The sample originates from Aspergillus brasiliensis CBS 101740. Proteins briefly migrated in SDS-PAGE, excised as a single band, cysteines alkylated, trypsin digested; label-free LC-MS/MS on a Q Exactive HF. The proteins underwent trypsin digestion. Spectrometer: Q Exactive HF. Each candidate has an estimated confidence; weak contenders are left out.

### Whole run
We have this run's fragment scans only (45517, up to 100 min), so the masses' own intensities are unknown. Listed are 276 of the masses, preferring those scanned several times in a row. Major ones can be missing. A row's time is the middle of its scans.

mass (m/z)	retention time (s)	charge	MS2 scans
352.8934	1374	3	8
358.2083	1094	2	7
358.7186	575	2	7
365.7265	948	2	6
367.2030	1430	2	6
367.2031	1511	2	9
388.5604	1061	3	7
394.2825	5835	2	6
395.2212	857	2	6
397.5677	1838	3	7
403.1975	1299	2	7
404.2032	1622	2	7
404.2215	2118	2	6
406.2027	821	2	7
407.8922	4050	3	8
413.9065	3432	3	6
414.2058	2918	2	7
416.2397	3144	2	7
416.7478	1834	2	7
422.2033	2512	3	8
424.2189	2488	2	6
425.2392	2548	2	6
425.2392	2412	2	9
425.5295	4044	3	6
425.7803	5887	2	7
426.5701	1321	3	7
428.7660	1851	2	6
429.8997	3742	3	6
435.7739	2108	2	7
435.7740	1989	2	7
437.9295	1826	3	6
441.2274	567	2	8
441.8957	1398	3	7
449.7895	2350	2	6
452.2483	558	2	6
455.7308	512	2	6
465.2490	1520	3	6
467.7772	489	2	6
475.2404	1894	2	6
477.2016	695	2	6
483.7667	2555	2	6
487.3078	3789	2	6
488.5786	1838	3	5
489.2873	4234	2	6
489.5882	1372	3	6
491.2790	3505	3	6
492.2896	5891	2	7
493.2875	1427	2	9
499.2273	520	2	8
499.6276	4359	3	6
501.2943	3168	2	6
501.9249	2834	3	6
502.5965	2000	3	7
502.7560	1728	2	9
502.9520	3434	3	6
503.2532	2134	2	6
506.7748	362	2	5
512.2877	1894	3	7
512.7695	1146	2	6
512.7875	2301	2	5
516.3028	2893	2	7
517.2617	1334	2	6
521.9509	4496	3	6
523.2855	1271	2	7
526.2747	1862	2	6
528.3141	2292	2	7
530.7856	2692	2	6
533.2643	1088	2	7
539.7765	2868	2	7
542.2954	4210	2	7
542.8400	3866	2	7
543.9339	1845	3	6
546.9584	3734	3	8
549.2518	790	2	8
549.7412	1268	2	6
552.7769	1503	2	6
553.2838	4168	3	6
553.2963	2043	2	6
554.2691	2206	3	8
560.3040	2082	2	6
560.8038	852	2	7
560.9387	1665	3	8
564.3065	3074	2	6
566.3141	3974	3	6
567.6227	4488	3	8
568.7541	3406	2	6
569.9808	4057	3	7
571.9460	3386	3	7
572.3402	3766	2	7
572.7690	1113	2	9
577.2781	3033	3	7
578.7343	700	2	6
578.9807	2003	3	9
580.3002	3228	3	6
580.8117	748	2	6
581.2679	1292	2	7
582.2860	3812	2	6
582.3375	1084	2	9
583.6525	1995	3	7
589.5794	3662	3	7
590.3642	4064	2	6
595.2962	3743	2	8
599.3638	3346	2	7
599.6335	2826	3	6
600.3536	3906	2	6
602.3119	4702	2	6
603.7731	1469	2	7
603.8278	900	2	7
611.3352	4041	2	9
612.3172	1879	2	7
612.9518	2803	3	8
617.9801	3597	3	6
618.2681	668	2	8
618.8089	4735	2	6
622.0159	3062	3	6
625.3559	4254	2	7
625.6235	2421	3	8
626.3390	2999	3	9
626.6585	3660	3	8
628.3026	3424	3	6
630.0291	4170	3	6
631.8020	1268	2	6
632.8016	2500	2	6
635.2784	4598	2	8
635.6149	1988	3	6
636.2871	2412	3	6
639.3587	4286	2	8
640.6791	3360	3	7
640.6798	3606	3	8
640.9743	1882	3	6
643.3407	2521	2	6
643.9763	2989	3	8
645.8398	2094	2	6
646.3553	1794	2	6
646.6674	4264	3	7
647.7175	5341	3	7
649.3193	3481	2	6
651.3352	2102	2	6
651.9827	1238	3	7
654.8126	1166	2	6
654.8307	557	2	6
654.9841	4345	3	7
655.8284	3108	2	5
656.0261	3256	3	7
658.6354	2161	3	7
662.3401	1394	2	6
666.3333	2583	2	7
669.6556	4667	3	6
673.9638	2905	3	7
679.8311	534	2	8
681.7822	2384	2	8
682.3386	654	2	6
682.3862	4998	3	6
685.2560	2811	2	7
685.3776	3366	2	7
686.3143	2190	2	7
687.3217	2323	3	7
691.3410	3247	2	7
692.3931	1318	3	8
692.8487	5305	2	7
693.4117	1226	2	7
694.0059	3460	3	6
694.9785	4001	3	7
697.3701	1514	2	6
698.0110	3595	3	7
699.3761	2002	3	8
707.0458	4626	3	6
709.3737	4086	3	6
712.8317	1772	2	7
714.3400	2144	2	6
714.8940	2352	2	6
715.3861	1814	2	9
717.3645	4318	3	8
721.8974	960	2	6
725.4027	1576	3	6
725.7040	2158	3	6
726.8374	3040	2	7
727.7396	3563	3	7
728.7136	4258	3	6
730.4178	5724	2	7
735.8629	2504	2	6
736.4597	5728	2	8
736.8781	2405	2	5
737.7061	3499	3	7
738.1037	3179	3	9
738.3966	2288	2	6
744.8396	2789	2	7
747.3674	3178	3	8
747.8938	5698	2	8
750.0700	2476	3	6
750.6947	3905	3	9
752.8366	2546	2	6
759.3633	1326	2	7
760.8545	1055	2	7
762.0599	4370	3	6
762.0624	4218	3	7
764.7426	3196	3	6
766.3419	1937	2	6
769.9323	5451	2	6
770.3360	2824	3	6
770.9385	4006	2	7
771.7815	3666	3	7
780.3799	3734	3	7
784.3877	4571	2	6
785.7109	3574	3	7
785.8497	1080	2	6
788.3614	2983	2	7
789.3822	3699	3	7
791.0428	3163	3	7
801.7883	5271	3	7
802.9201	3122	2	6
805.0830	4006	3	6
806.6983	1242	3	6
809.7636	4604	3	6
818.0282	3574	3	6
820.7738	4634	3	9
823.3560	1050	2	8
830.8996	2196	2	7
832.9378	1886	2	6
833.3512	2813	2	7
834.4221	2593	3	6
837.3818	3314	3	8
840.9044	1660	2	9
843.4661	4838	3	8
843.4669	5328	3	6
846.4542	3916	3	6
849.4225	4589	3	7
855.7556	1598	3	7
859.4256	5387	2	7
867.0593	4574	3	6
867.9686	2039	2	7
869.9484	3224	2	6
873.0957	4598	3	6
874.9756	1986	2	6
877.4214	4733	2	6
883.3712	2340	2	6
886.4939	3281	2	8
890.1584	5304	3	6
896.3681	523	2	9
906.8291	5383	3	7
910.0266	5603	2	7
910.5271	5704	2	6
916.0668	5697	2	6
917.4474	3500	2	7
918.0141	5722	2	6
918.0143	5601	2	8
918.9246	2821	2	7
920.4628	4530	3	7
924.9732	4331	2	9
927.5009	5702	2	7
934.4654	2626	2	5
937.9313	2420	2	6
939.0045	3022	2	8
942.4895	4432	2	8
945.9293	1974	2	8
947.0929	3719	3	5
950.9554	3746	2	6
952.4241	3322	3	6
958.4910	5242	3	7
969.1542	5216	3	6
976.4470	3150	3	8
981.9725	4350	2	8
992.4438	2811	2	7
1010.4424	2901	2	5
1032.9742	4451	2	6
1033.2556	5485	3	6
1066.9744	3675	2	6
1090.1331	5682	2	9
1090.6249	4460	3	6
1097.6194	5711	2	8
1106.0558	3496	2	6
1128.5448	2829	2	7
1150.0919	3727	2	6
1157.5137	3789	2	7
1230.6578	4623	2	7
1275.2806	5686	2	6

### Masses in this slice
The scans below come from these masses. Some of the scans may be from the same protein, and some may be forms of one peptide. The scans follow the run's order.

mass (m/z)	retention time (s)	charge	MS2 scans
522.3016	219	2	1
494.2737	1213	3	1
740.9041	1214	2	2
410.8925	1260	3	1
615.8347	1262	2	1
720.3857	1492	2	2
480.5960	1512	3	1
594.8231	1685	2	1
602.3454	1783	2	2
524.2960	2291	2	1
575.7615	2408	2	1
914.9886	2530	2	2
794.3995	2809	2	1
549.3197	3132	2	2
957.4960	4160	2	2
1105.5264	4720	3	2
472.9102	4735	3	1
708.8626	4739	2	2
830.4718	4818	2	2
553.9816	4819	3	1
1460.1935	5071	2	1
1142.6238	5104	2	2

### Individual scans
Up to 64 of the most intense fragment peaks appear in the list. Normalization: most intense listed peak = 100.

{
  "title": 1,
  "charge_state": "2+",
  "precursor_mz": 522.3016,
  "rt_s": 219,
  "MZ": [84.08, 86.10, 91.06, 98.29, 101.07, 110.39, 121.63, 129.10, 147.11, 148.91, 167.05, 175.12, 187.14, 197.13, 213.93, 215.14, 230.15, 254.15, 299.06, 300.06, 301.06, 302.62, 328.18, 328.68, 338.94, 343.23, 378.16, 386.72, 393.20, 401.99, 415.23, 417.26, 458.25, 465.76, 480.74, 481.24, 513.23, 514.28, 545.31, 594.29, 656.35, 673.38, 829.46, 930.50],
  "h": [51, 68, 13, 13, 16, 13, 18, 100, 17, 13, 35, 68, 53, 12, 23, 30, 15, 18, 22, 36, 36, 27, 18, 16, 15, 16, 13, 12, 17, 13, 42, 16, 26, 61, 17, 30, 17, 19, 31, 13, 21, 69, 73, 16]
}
Marked peaks:
84.08 immonium K-NH3
86.10 immonium L/I
101.07 immonium Q
175.12 y1
187.14 a2
197.13 b2-H2O
215.14 b2
254.15 b3-H2O
328.68 y6-NH3++
386.72 y7++
415.23 y8++
417.26 y4
465.76 y9++
545.31 y5
656.35 y6-NH3
673.38 y6
829.46 y8
930.50 y9
Putative IDs:
  LTGVQQGGKR (prob. 0.99)

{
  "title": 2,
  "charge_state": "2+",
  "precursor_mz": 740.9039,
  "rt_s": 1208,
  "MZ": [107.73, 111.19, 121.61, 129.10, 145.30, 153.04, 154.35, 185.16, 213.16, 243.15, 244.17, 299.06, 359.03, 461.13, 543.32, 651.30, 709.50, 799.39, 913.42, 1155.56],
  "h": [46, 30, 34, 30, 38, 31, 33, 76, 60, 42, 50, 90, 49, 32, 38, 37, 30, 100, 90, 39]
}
Marked peaks:
185.16 a2
213.16 b2
799.39 y6
913.42 y7
1155.56 y9
Putative IDs:
  LVLNKNPENFHR (prob. 0.90)

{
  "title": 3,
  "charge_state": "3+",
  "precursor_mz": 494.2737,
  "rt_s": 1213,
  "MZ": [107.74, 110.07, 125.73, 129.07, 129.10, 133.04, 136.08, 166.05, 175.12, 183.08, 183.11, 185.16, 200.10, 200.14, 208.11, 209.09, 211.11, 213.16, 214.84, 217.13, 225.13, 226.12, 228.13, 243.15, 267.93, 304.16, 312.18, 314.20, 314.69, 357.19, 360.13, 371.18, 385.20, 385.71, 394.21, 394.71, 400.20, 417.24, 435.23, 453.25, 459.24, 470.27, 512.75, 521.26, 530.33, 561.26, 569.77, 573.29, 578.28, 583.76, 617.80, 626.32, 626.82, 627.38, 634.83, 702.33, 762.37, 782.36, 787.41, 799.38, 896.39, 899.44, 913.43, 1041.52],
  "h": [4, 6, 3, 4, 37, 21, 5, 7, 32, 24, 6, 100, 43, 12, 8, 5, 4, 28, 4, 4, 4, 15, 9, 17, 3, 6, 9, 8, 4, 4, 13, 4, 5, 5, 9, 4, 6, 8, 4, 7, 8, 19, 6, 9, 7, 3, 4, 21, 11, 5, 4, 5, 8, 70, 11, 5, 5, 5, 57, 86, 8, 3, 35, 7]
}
Same neutral mass as scan 2, at another charge and at about the same time. Shared peaks include scan 2's b2, y6 and y7.
Marked peaks:
110.07 immonium H
175.12 y1
185.16 a2
200.14 internal LN-CO
213.16 b2
228.13 internal LN
243.15 internal NK
312.18 y2
357.19 internal NKN
400.20 y6++
459.24 y3
470.27 internal LNKN
512.75 y8-NH3++
521.26 y8++
569.77 y9-NH3++
573.29 y4
578.28 y9++
626.32 y10-NH3++
634.83 y10++
702.33 y5
782.36 y6-NH3
799.38 y6
896.39 y7-NH3
913.43 y7
1041.52 y8
Putative IDs:
  LVLNKNPENFHR (prob. 0.99)

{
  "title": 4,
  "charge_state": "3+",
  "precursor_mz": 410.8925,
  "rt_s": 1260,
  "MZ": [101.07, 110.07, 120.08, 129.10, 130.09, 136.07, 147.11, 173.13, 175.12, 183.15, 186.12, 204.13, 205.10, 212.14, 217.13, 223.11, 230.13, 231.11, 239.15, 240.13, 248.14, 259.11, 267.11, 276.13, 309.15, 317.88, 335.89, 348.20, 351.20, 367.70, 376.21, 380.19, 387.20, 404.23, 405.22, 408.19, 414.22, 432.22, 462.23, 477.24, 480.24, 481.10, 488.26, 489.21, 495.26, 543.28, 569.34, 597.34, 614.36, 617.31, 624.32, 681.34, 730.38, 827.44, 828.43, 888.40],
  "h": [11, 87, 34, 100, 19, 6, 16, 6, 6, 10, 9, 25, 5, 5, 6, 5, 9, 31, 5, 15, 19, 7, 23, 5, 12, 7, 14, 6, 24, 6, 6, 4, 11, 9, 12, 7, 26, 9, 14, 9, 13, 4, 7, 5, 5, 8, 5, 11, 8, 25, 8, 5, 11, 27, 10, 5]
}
Marked peaks:
101.07 immonium Q
110.07 immonium H
120.08 b2-H2O++
129.10 y1-H2O
130.09 y1-NH3
147.11 y1
186.12 y2-H2O
204.13 y2
205.10 internal FG
239.15 b2-H2O
240.13 b2-NH3
248.14 internal QF-CO
267.11 internal HE
276.13 internal QF
309.15 y5++
348.20 internal PLH
351.20 y3
367.70 b6-NH3++
376.21 b6++
387.20 b3-NH3
404.23 b3
414.22 y7++
432.22 b7-NH3++
462.23 y4-H2O
477.24 internal PLHE
480.24 y4
543.28 y9-NH3++
597.34 b5-NH3
614.36 b5
617.31 y5
681.34 internal PLHEFG
730.38 y6
827.44 y7
Putative IDs:
  KQFPLHEFGK (prob. 0.99)

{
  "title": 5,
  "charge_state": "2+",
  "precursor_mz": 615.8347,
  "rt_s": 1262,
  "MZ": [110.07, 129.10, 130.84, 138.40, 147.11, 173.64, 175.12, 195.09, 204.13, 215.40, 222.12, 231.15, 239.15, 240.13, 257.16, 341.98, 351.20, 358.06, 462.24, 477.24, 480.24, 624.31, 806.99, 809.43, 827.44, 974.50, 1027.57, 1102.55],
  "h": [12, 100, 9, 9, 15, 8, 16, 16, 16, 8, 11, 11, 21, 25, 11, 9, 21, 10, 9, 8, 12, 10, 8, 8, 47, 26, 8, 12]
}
Same neutral mass as scan 4, in a different charge state and at about the same time. Shared peaks include that scan's y1, y2, y3, y4 and y7.
Marked peaks:
110.07 immonium H
129.10 y1-H2O
147.11 y1
204.13 y2
239.15 b2-H2O
240.13 b2-NH3
257.16 b2
351.20 y3
462.24 y4-H2O
477.24 internal PLHE
480.24 y4
624.31 internal PLHEF
809.43 y7-H2O
827.44 y7
974.50 y8
1102.55 y9
Putative IDs:
  KQFPLHEFGK (prob. 0.99)

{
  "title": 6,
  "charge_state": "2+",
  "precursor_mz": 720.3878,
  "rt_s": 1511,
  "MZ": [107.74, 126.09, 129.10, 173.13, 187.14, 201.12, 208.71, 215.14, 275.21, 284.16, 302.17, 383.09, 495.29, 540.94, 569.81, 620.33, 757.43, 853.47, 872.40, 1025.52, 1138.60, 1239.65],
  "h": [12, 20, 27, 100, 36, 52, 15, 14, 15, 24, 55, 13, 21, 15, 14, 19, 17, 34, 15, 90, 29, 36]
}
Marked peaks:
129.10 y1-H2O
173.13 a2
201.12 b2
275.21 y2
284.16 b3-H2O
302.17 b3
495.29 y4
569.81 y11++
620.33 y12++
853.47 y8
1025.52 y10
1138.60 y11
1239.65 y12
Putative IDs:
  TVTLGDGTTVGYKK (prob. 0.90)

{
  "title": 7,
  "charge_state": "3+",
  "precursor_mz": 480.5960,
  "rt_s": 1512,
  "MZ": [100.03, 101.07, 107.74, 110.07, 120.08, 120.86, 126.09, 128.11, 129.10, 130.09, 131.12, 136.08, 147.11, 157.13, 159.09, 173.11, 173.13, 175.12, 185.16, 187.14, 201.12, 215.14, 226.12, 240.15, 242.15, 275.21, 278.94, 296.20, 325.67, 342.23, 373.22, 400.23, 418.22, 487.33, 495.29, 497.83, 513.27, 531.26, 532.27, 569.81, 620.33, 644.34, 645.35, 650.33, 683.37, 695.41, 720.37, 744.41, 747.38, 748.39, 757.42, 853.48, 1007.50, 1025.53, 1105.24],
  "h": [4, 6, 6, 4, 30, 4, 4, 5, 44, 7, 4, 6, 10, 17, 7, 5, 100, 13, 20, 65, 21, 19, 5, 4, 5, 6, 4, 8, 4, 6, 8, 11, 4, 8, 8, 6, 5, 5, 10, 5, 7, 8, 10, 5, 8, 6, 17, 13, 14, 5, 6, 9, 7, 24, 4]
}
The same neutral mass as scan 6, in a different charge state and at about the same time. The peaks in common include that scan's b2, y2, y4, y8, y10, y11++ and y12++.
Marked peaks:
129.10 y1-H2O
130.09 y1-NH3
136.08 immonium Y
147.11 y1
173.13 a2
201.12 b2
275.21 y2
495.29 y4
513.27 y10++
569.81 y11++
620.33 y12++
695.41 y6
853.48 y8
1025.53 y10
Putative IDs:
  TVTLGDGTTVGYKK (prob. 0.99)

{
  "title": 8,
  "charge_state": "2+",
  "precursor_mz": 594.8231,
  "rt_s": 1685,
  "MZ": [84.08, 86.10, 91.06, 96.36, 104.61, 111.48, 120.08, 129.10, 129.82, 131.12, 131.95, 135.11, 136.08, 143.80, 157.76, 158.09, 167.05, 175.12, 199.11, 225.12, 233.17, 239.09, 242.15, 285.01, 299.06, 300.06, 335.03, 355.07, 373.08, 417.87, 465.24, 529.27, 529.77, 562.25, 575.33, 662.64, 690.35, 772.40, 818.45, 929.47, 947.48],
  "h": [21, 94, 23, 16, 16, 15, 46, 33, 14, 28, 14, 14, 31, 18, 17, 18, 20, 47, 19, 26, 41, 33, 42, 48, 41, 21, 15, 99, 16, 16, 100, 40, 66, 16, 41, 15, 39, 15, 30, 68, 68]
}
Marked peaks:
84.08 immonium K-NH3
86.10 immonium L/I
158.09 y1-NH3
175.12 y1
225.12 b2-NH3
242.15 b2
529.27 y8-H2O++
529.77 y8-NH3++
575.33 y4
690.35 y5
818.45 y6
929.47 y7-H2O
947.48 y7
Putative IDs:
  LQEKDIWTR (prob. 0.99)

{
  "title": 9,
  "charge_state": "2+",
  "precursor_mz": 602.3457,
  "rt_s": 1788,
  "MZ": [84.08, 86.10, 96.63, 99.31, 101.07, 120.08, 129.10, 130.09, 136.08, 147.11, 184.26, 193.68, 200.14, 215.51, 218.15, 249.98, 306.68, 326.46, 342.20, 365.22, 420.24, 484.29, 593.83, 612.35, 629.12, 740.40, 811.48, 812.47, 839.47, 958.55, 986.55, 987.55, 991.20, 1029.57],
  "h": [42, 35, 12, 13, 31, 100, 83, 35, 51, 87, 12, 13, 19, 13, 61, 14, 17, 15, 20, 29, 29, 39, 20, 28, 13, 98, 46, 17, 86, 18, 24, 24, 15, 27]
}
Marked peaks:
84.08 immonium K-NH3
86.10 immonium L/I
101.07 immonium Q
120.08 immonium F
129.10 y1-H2O
130.09 y1-NH3
147.11 y1
200.14 y2-H2O
218.15 y2
306.68 b6++
365.22 y3
420.24 b8++
484.29 b4
593.83 precursor-NH3++
612.35 b6
740.40 b7
811.48 a8
839.47 b8
958.55 a9
986.55 b9
987.55 b9 isotope
1029.57 y10-H2O
Putative IDs:
  RLVDGAQVFAK (prob. 0.99)

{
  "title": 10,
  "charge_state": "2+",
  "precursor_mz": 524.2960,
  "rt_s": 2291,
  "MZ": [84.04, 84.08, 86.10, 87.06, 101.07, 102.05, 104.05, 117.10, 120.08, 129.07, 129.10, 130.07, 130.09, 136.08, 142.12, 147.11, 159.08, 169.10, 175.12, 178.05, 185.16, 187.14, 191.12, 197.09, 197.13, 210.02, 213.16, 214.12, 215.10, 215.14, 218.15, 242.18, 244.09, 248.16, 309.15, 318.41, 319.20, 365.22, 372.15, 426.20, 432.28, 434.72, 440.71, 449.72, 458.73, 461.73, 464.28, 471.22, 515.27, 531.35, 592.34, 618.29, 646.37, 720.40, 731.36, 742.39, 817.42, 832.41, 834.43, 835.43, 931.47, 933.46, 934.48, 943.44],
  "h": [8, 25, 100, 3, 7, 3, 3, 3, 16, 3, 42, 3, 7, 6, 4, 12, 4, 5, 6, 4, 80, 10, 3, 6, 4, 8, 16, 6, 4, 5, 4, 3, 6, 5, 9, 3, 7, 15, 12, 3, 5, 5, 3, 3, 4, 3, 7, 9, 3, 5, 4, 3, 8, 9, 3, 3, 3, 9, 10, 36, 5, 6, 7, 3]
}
Compared with scan 9, the neutral mass is about 156.10 Da lighter. The peaks in common include that scan's y1, y2 and y3.
Marked peaks:
84.04 immonium Q-NH3
84.08 immonium K-NH3
86.10 immonium L/I
101.07 immonium Q
120.08 immonium F
129.07 internal GA
129.10 y1-H2O
130.09 y1-NH3
147.11 y1
185.16 a2
213.16 b2
215.10 internal VD
218.15 y2
244.09 internal DGA
365.22 y3
372.15 internal DGAQ
464.28 y4
592.34 y5
720.40 y7
817.42 y8-H2O
835.43 y8
934.48 y9
Putative IDs:
  LVDGAQVFAK (prob. 0.99)

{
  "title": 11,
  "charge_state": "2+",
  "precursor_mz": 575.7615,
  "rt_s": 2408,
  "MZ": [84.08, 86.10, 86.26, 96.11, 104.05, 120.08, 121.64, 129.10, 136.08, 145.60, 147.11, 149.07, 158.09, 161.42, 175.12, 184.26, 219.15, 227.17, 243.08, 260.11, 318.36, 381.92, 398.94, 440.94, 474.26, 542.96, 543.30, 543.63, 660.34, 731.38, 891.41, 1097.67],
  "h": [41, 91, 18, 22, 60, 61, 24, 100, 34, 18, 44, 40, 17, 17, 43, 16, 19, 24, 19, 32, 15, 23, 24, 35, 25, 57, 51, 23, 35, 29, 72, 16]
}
Marked peaks:
86.10 immonium L/I
104.05 immonium M
158.09 y1-NH3
175.12 y1
243.08 b2-NH3
260.11 b2
474.26 y4
660.34 y5
731.38 y6
891.41 y7
Putative IDs:
  MQC[Carbamidomethyl]AWLGER (prob. 0.99)

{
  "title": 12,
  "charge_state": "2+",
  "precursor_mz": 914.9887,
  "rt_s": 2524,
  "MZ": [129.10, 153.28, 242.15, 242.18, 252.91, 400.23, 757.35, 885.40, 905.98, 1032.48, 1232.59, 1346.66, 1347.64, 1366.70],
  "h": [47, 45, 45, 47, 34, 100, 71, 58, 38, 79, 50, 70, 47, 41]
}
Marked peaks:
242.15 internal QL
242.18 b2
400.23 y4
757.35 y8
885.40 y9
905.98 precursor-H2O++
1032.48 y10
1232.59 y12
1346.66 y13
Putative IDs:
  IKQLNSLFQGANDGPAR (prob. 0.90)

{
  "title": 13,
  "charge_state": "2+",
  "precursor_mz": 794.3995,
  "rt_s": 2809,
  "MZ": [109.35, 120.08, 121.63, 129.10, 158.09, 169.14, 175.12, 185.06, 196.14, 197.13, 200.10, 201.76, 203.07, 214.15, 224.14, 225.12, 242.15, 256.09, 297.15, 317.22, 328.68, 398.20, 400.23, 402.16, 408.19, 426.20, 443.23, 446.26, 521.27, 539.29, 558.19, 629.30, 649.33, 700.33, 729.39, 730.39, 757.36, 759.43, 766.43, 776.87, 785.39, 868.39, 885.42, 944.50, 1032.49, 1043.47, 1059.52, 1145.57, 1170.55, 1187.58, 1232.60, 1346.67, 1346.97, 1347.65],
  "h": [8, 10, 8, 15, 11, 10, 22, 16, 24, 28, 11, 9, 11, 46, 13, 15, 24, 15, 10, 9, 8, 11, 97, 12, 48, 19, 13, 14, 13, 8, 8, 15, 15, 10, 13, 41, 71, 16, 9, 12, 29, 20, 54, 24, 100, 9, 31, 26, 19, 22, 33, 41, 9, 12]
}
Against scan 12, the neutral mass is about 241.18 Da lighter. Shared peaks include that scan's y4, y8, y9, y10 and y12.
Marked peaks:
120.08 immonium F
158.09 y1-NH3
175.12 y1
214.15 a2
224.14 b2-H2O
225.12 b2-NH3
242.15 b2
400.23 y4
426.20 b4-NH3
443.23 b4
539.29 b5-NH3
629.30 y6
700.33 y7
757.36 y8
785.39 precursor-H2O++
868.39 y9-NH3
885.42 y9
1032.49 y10
1145.57 y11
1170.55 b11-H2O
1232.60 y12
Putative IDs:
  QLNSLFQGANDGPAR (prob. 0.99)

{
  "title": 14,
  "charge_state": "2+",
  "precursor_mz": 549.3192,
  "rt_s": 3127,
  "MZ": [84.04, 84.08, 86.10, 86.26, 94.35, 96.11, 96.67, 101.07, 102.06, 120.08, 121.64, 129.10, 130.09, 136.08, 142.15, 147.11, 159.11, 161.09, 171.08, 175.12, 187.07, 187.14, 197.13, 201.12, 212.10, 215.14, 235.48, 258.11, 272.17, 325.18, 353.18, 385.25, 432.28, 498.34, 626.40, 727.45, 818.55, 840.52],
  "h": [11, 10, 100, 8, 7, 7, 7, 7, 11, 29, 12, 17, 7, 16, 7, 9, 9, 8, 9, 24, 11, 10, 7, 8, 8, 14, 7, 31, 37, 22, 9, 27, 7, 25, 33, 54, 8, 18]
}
Marked peaks:
84.04 immonium E-H2O
86.10 immonium L/I
101.07 immonium Q
102.06 a1
175.12 y1
187.07 b2
187.14 internal LT-CO
197.13 internal LT-H2O
215.14 internal LT
258.11 b3
272.17 y2
353.18 b4-H2O
385.25 y3
498.34 y4
626.40 y5
727.45 y6
840.52 y7
Putative IDs:
  EGALTQILPR (prob. 0.99)

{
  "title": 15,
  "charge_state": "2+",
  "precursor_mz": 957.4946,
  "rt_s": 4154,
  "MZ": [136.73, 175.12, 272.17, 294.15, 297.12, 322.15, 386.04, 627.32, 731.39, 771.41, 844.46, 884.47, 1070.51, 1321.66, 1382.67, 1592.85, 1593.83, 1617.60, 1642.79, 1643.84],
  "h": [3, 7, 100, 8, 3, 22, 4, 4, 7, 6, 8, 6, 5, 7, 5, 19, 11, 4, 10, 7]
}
Marked peaks:
175.12 y1
272.17 y2
294.15 a3
322.15 b3
731.39 b7
844.46 b8
884.47 y10
1070.51 y12
1592.85 y17
1642.79 b18
Putative IDs:
  [Acetyl]-AAHPLQALGEAVGAAGADPR (prob. 0.90)

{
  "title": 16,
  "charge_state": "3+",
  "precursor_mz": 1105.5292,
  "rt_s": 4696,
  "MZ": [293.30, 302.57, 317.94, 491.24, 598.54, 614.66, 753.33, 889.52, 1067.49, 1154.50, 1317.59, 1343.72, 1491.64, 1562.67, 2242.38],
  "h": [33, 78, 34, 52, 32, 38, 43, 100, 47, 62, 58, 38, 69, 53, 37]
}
Marked peaks:
491.24 y4
753.33 y6
889.52 b8
1067.49 y9
1154.50 y10
1317.59 y11
1491.64 y13
1562.67 y14
Putative IDs:
  IGINLHQIPVNC[Carbamidomethyl]PFM[Oxidation]ASSYSSLNFDGQMR isolated at M+2 (prob. 0.85)

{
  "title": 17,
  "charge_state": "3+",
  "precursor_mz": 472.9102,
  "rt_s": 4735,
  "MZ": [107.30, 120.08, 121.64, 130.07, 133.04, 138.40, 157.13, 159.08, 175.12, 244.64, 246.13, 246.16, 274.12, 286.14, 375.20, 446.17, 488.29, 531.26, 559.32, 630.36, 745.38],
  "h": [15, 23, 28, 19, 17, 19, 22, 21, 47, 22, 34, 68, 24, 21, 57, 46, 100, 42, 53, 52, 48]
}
Marked peaks:
133.04 a1
175.12 y1
244.64 y4++
246.13 a2
246.16 y2
274.12 b2
286.14 internal IDG
375.20 y3
446.17 b4
488.29 y4
559.32 y5
630.36 y6
745.38 y7
Putative IDs:
  C[Carbamidomethyl]IDGLIDAALEAR (prob. 0.99)

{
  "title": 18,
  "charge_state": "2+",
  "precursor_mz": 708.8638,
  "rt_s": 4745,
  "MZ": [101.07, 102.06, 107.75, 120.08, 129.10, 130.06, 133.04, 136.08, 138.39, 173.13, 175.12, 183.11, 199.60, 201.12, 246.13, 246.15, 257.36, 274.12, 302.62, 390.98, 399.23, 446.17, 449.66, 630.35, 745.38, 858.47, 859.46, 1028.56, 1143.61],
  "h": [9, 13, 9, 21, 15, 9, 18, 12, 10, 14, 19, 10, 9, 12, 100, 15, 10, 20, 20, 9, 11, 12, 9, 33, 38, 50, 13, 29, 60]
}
The same neutral mass as scan 17, in a different charge state and at about the same time. Recurring here: that scan's b2, b4, y1, y2, y6 and y7.
Marked peaks:
102.06 immonium E
133.04 a1
175.12 y1
246.13 a2
246.15 y2
274.12 b2
446.17 b4
630.35 y6
745.38 y7
858.47 y8
1028.56 y10
1143.61 y11
Putative IDs:
  C[Carbamidomethyl]IDGLIDAALEAR (prob. 0.99)

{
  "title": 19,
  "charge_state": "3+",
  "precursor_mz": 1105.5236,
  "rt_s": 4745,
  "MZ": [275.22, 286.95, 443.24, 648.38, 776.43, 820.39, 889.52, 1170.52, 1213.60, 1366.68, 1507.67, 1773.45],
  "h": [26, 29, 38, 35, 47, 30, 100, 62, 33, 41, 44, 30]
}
Marked peaks:
443.24 y4-CH4SO
648.38 b6
776.43 b7
889.52 b8
1170.52 y10
1507.67 y13
Putative IDs:
  IGINLHQIPVNC[Carbamidomethyl]PFMASSYSSLNFDGQM[Oxidation]R isolated at M+2 (prob. 0.35)
  IGINLHQIPVN[Deamidated]C[Carbamidomethyl]PFMASSYSSLNFDGQM[Oxidation]R isolated at M+1 (prob. 0.20)

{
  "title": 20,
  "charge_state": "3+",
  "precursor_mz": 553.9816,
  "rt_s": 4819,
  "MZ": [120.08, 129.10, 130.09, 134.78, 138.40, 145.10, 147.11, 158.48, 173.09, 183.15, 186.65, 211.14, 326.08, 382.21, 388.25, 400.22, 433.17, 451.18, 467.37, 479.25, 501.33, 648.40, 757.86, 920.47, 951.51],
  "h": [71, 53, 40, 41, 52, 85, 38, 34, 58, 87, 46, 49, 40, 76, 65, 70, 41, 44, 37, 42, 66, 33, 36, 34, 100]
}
Marked peaks:
120.08 immonium F
129.10 y1-H2O
130.09 y1-NH3
145.10 a2
147.11 y1
173.09 b2
183.15 internal LP-CO
211.14 internal LP
382.21 b5-H2O
388.25 y3
400.22 b5
451.18 internal SDTF
479.25 b6-H2O
501.33 y4
648.40 y5
951.51 y8
Putative IDs:
  TAGGLPLVSDTFLLQK (prob. 0.90)

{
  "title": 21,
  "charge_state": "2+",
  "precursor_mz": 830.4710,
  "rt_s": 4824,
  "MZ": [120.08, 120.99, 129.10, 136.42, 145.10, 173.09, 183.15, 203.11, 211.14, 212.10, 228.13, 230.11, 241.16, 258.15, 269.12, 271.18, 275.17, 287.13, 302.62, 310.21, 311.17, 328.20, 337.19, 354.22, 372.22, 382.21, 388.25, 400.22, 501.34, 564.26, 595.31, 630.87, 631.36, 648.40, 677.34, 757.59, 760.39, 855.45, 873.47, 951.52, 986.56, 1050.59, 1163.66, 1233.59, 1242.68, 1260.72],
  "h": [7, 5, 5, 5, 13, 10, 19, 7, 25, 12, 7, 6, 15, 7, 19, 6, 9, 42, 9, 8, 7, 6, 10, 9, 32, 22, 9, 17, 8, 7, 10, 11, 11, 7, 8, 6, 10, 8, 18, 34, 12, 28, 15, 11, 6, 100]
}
The same neutral mass as scan 20, in a different charge state and at about the same time. Shared peaks include that scan's b2, b5, y3, y4, y5 and y8.
Marked peaks:
120.08 immonium F
129.10 y1-H2O
145.10 a2
173.09 b2
183.15 internal LP-CO
211.14 internal LP
212.10 b3-H2O
228.13 internal GGL
230.11 b3
258.15 y2-NH3
269.12 b4-H2O
275.17 y2
287.13 b4
310.21 internal PLV
372.22 a5
382.21 b5-H2O
388.25 y3
400.22 b5
501.34 y4
630.87 y11++
631.36 y11++ isotope
648.40 y5
951.52 y8
1050.59 y9
1163.66 y10
1260.72 y11
Putative IDs:
  TAGGLPLVSDTFLLQK (prob. 0.99)

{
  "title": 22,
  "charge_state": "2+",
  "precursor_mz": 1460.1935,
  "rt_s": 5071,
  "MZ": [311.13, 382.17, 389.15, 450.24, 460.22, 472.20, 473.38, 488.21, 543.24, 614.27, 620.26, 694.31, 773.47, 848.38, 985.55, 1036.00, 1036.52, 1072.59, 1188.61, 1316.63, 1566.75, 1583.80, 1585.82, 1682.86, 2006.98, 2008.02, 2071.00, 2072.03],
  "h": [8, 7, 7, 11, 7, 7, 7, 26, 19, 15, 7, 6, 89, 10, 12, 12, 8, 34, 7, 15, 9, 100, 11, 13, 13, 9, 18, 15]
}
Marked peaks:
389.15 internal PGSM[Oxidation]
450.24 y3
472.20 b4
488.21 internal PGSM[Oxidation]V
543.24 b5
614.27 b6
773.47 y6
848.38 b8
985.55 y8
1036.00 y19++
1072.59 y9
1316.63 y11
1566.75 y14-NH3
1583.80 y14
1682.86 y15
2071.00 y19
Putative IDs:
  DVEQAAFSPGSM[Oxidation]VPGIEDSPDPLLQFR isolated at M+1 (prob. 0.60)
  DVEQAAFSP[Oxidation]GSMVPGIEDSPDPLLQFR isolated at M+1 (prob. 0.30)

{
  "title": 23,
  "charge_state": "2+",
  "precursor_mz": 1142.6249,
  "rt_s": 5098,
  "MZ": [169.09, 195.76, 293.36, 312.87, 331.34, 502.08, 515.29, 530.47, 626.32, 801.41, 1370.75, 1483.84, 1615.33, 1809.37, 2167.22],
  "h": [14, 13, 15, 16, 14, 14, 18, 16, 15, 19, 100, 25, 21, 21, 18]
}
Marked peaks:
801.41 b9
1370.75 y12
1483.84 y13
Putative IDs:
  FPARGGTGGIWIAVADTLPKEK (prob. 0.35)

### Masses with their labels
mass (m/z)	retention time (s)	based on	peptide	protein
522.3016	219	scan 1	LTGVQQGGKR	Catalase core domain-containing protein (A0A1L9UDN4)
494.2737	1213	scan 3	LVLNKNPENFHR	Catalase core domain-containing protein (A0A1L9UDN4)
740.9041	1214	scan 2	LVLNKNPENFHR	Catalase core domain-containing protein (A0A1L9UDN4)
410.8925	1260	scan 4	KQFPLHEFGK	Catalase core domain-containing protein (A0A1L9UDN4)
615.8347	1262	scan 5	KQFPLHEFGK	Catalase core domain-containing protein (A0A1L9UDN4)
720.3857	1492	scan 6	TVTLGDGTTVGYKK	Amine oxidase domain-containing protein (A0A1L9UWC2)
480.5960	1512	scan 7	TVTLGDGTTVGYKK	Amine oxidase domain-containing protein (A0A1L9UWC2)
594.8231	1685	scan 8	LQEKDIWTR	Amine oxidase domain-containing protein (A0A1L9UWC2)
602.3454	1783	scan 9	RLVDGAQVFAK	Amine oxidase domain-containing protein (A0A1L9UWC2)
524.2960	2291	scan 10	LVDGAQVFAK	Amine oxidase domain-containing protein (A0A1L9UWC2)
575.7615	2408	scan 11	MQC[Carbamidomethyl]AWLGER	Amine oxidase domain-containing protein (A0A1L9UWC2)
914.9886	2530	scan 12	IKQLNSLFQGANDGPAR	Catalase core domain-containing protein (A0A1L9UDN4)
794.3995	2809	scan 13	QLNSLFQGANDGPAR	Catalase core domain-containing protein (A0A1L9UDN4)
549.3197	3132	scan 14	EGALTQILPR	Amine oxidase domain-containing protein (A0A1L9UWC2)
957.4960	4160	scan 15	[Acetyl]-AAHPLQALGEAVGAAGADPR	Catalase core domain-containing protein (A0A1L9UDN4)
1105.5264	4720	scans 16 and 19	IGINLHQIPVNC[Carbamidomethyl]PFM[Oxidation]ASSYSSLNFDGQMR isolated at M+2	Catalase core domain-containing protein (A0A1L9UDN4)
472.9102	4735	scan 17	C[Carbamidomethyl]IDGLIDAALEAR	Amine oxidase domain-containing protein (A0A1L9UWC2)
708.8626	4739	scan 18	C[Carbamidomethyl]IDGLIDAALEAR	Amine oxidase domain-containing protein (A0A1L9UWC2)
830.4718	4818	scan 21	TAGGLPLVSDTFLLQK	Catalase core domain-containing protein (A0A1L9UDN4)
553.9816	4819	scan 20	TAGGLPLVSDTFLLQK	Catalase core domain-containing protein (A0A1L9UDN4)
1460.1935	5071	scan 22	DVEQAAFSPGSM[Oxidation]VPGIEDSPDPLLQFR isolated at M+1 (site uncertain)	Catalase core domain-containing protein (A0A1L9UDN4)
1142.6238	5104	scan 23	FPARGGTGGIWIAVADTLPKEK (only a guess)	Amine oxidase domain-containing protein (A0A1L9UWC2), if the peptide is right

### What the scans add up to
- Scans 1, 2, 3, 4, 5, 12, 13, 15, 16, 20, 21 and 22: 9 peptides of Catalase core domain-containing protein (ASPBRDRAFT_208500, A0A1L9UDN4). These scans cover residues 2-38, 43-52, 75-90, 320-368 and 380-408 of its 566 residues. Scan 19 may belong here too.
- Scans 6, 7, 8, 9, 10, 11, 14, 17 and 18: 7 peptides of Amine oxidase domain-containing protein (ASPBRDRAFT_38309, A0A1L9UWC2). These scans cover residues 143-155, 196-204, 273-286, 449-467 and 518-528 of its 532 residues. Scan 23 may belong here too.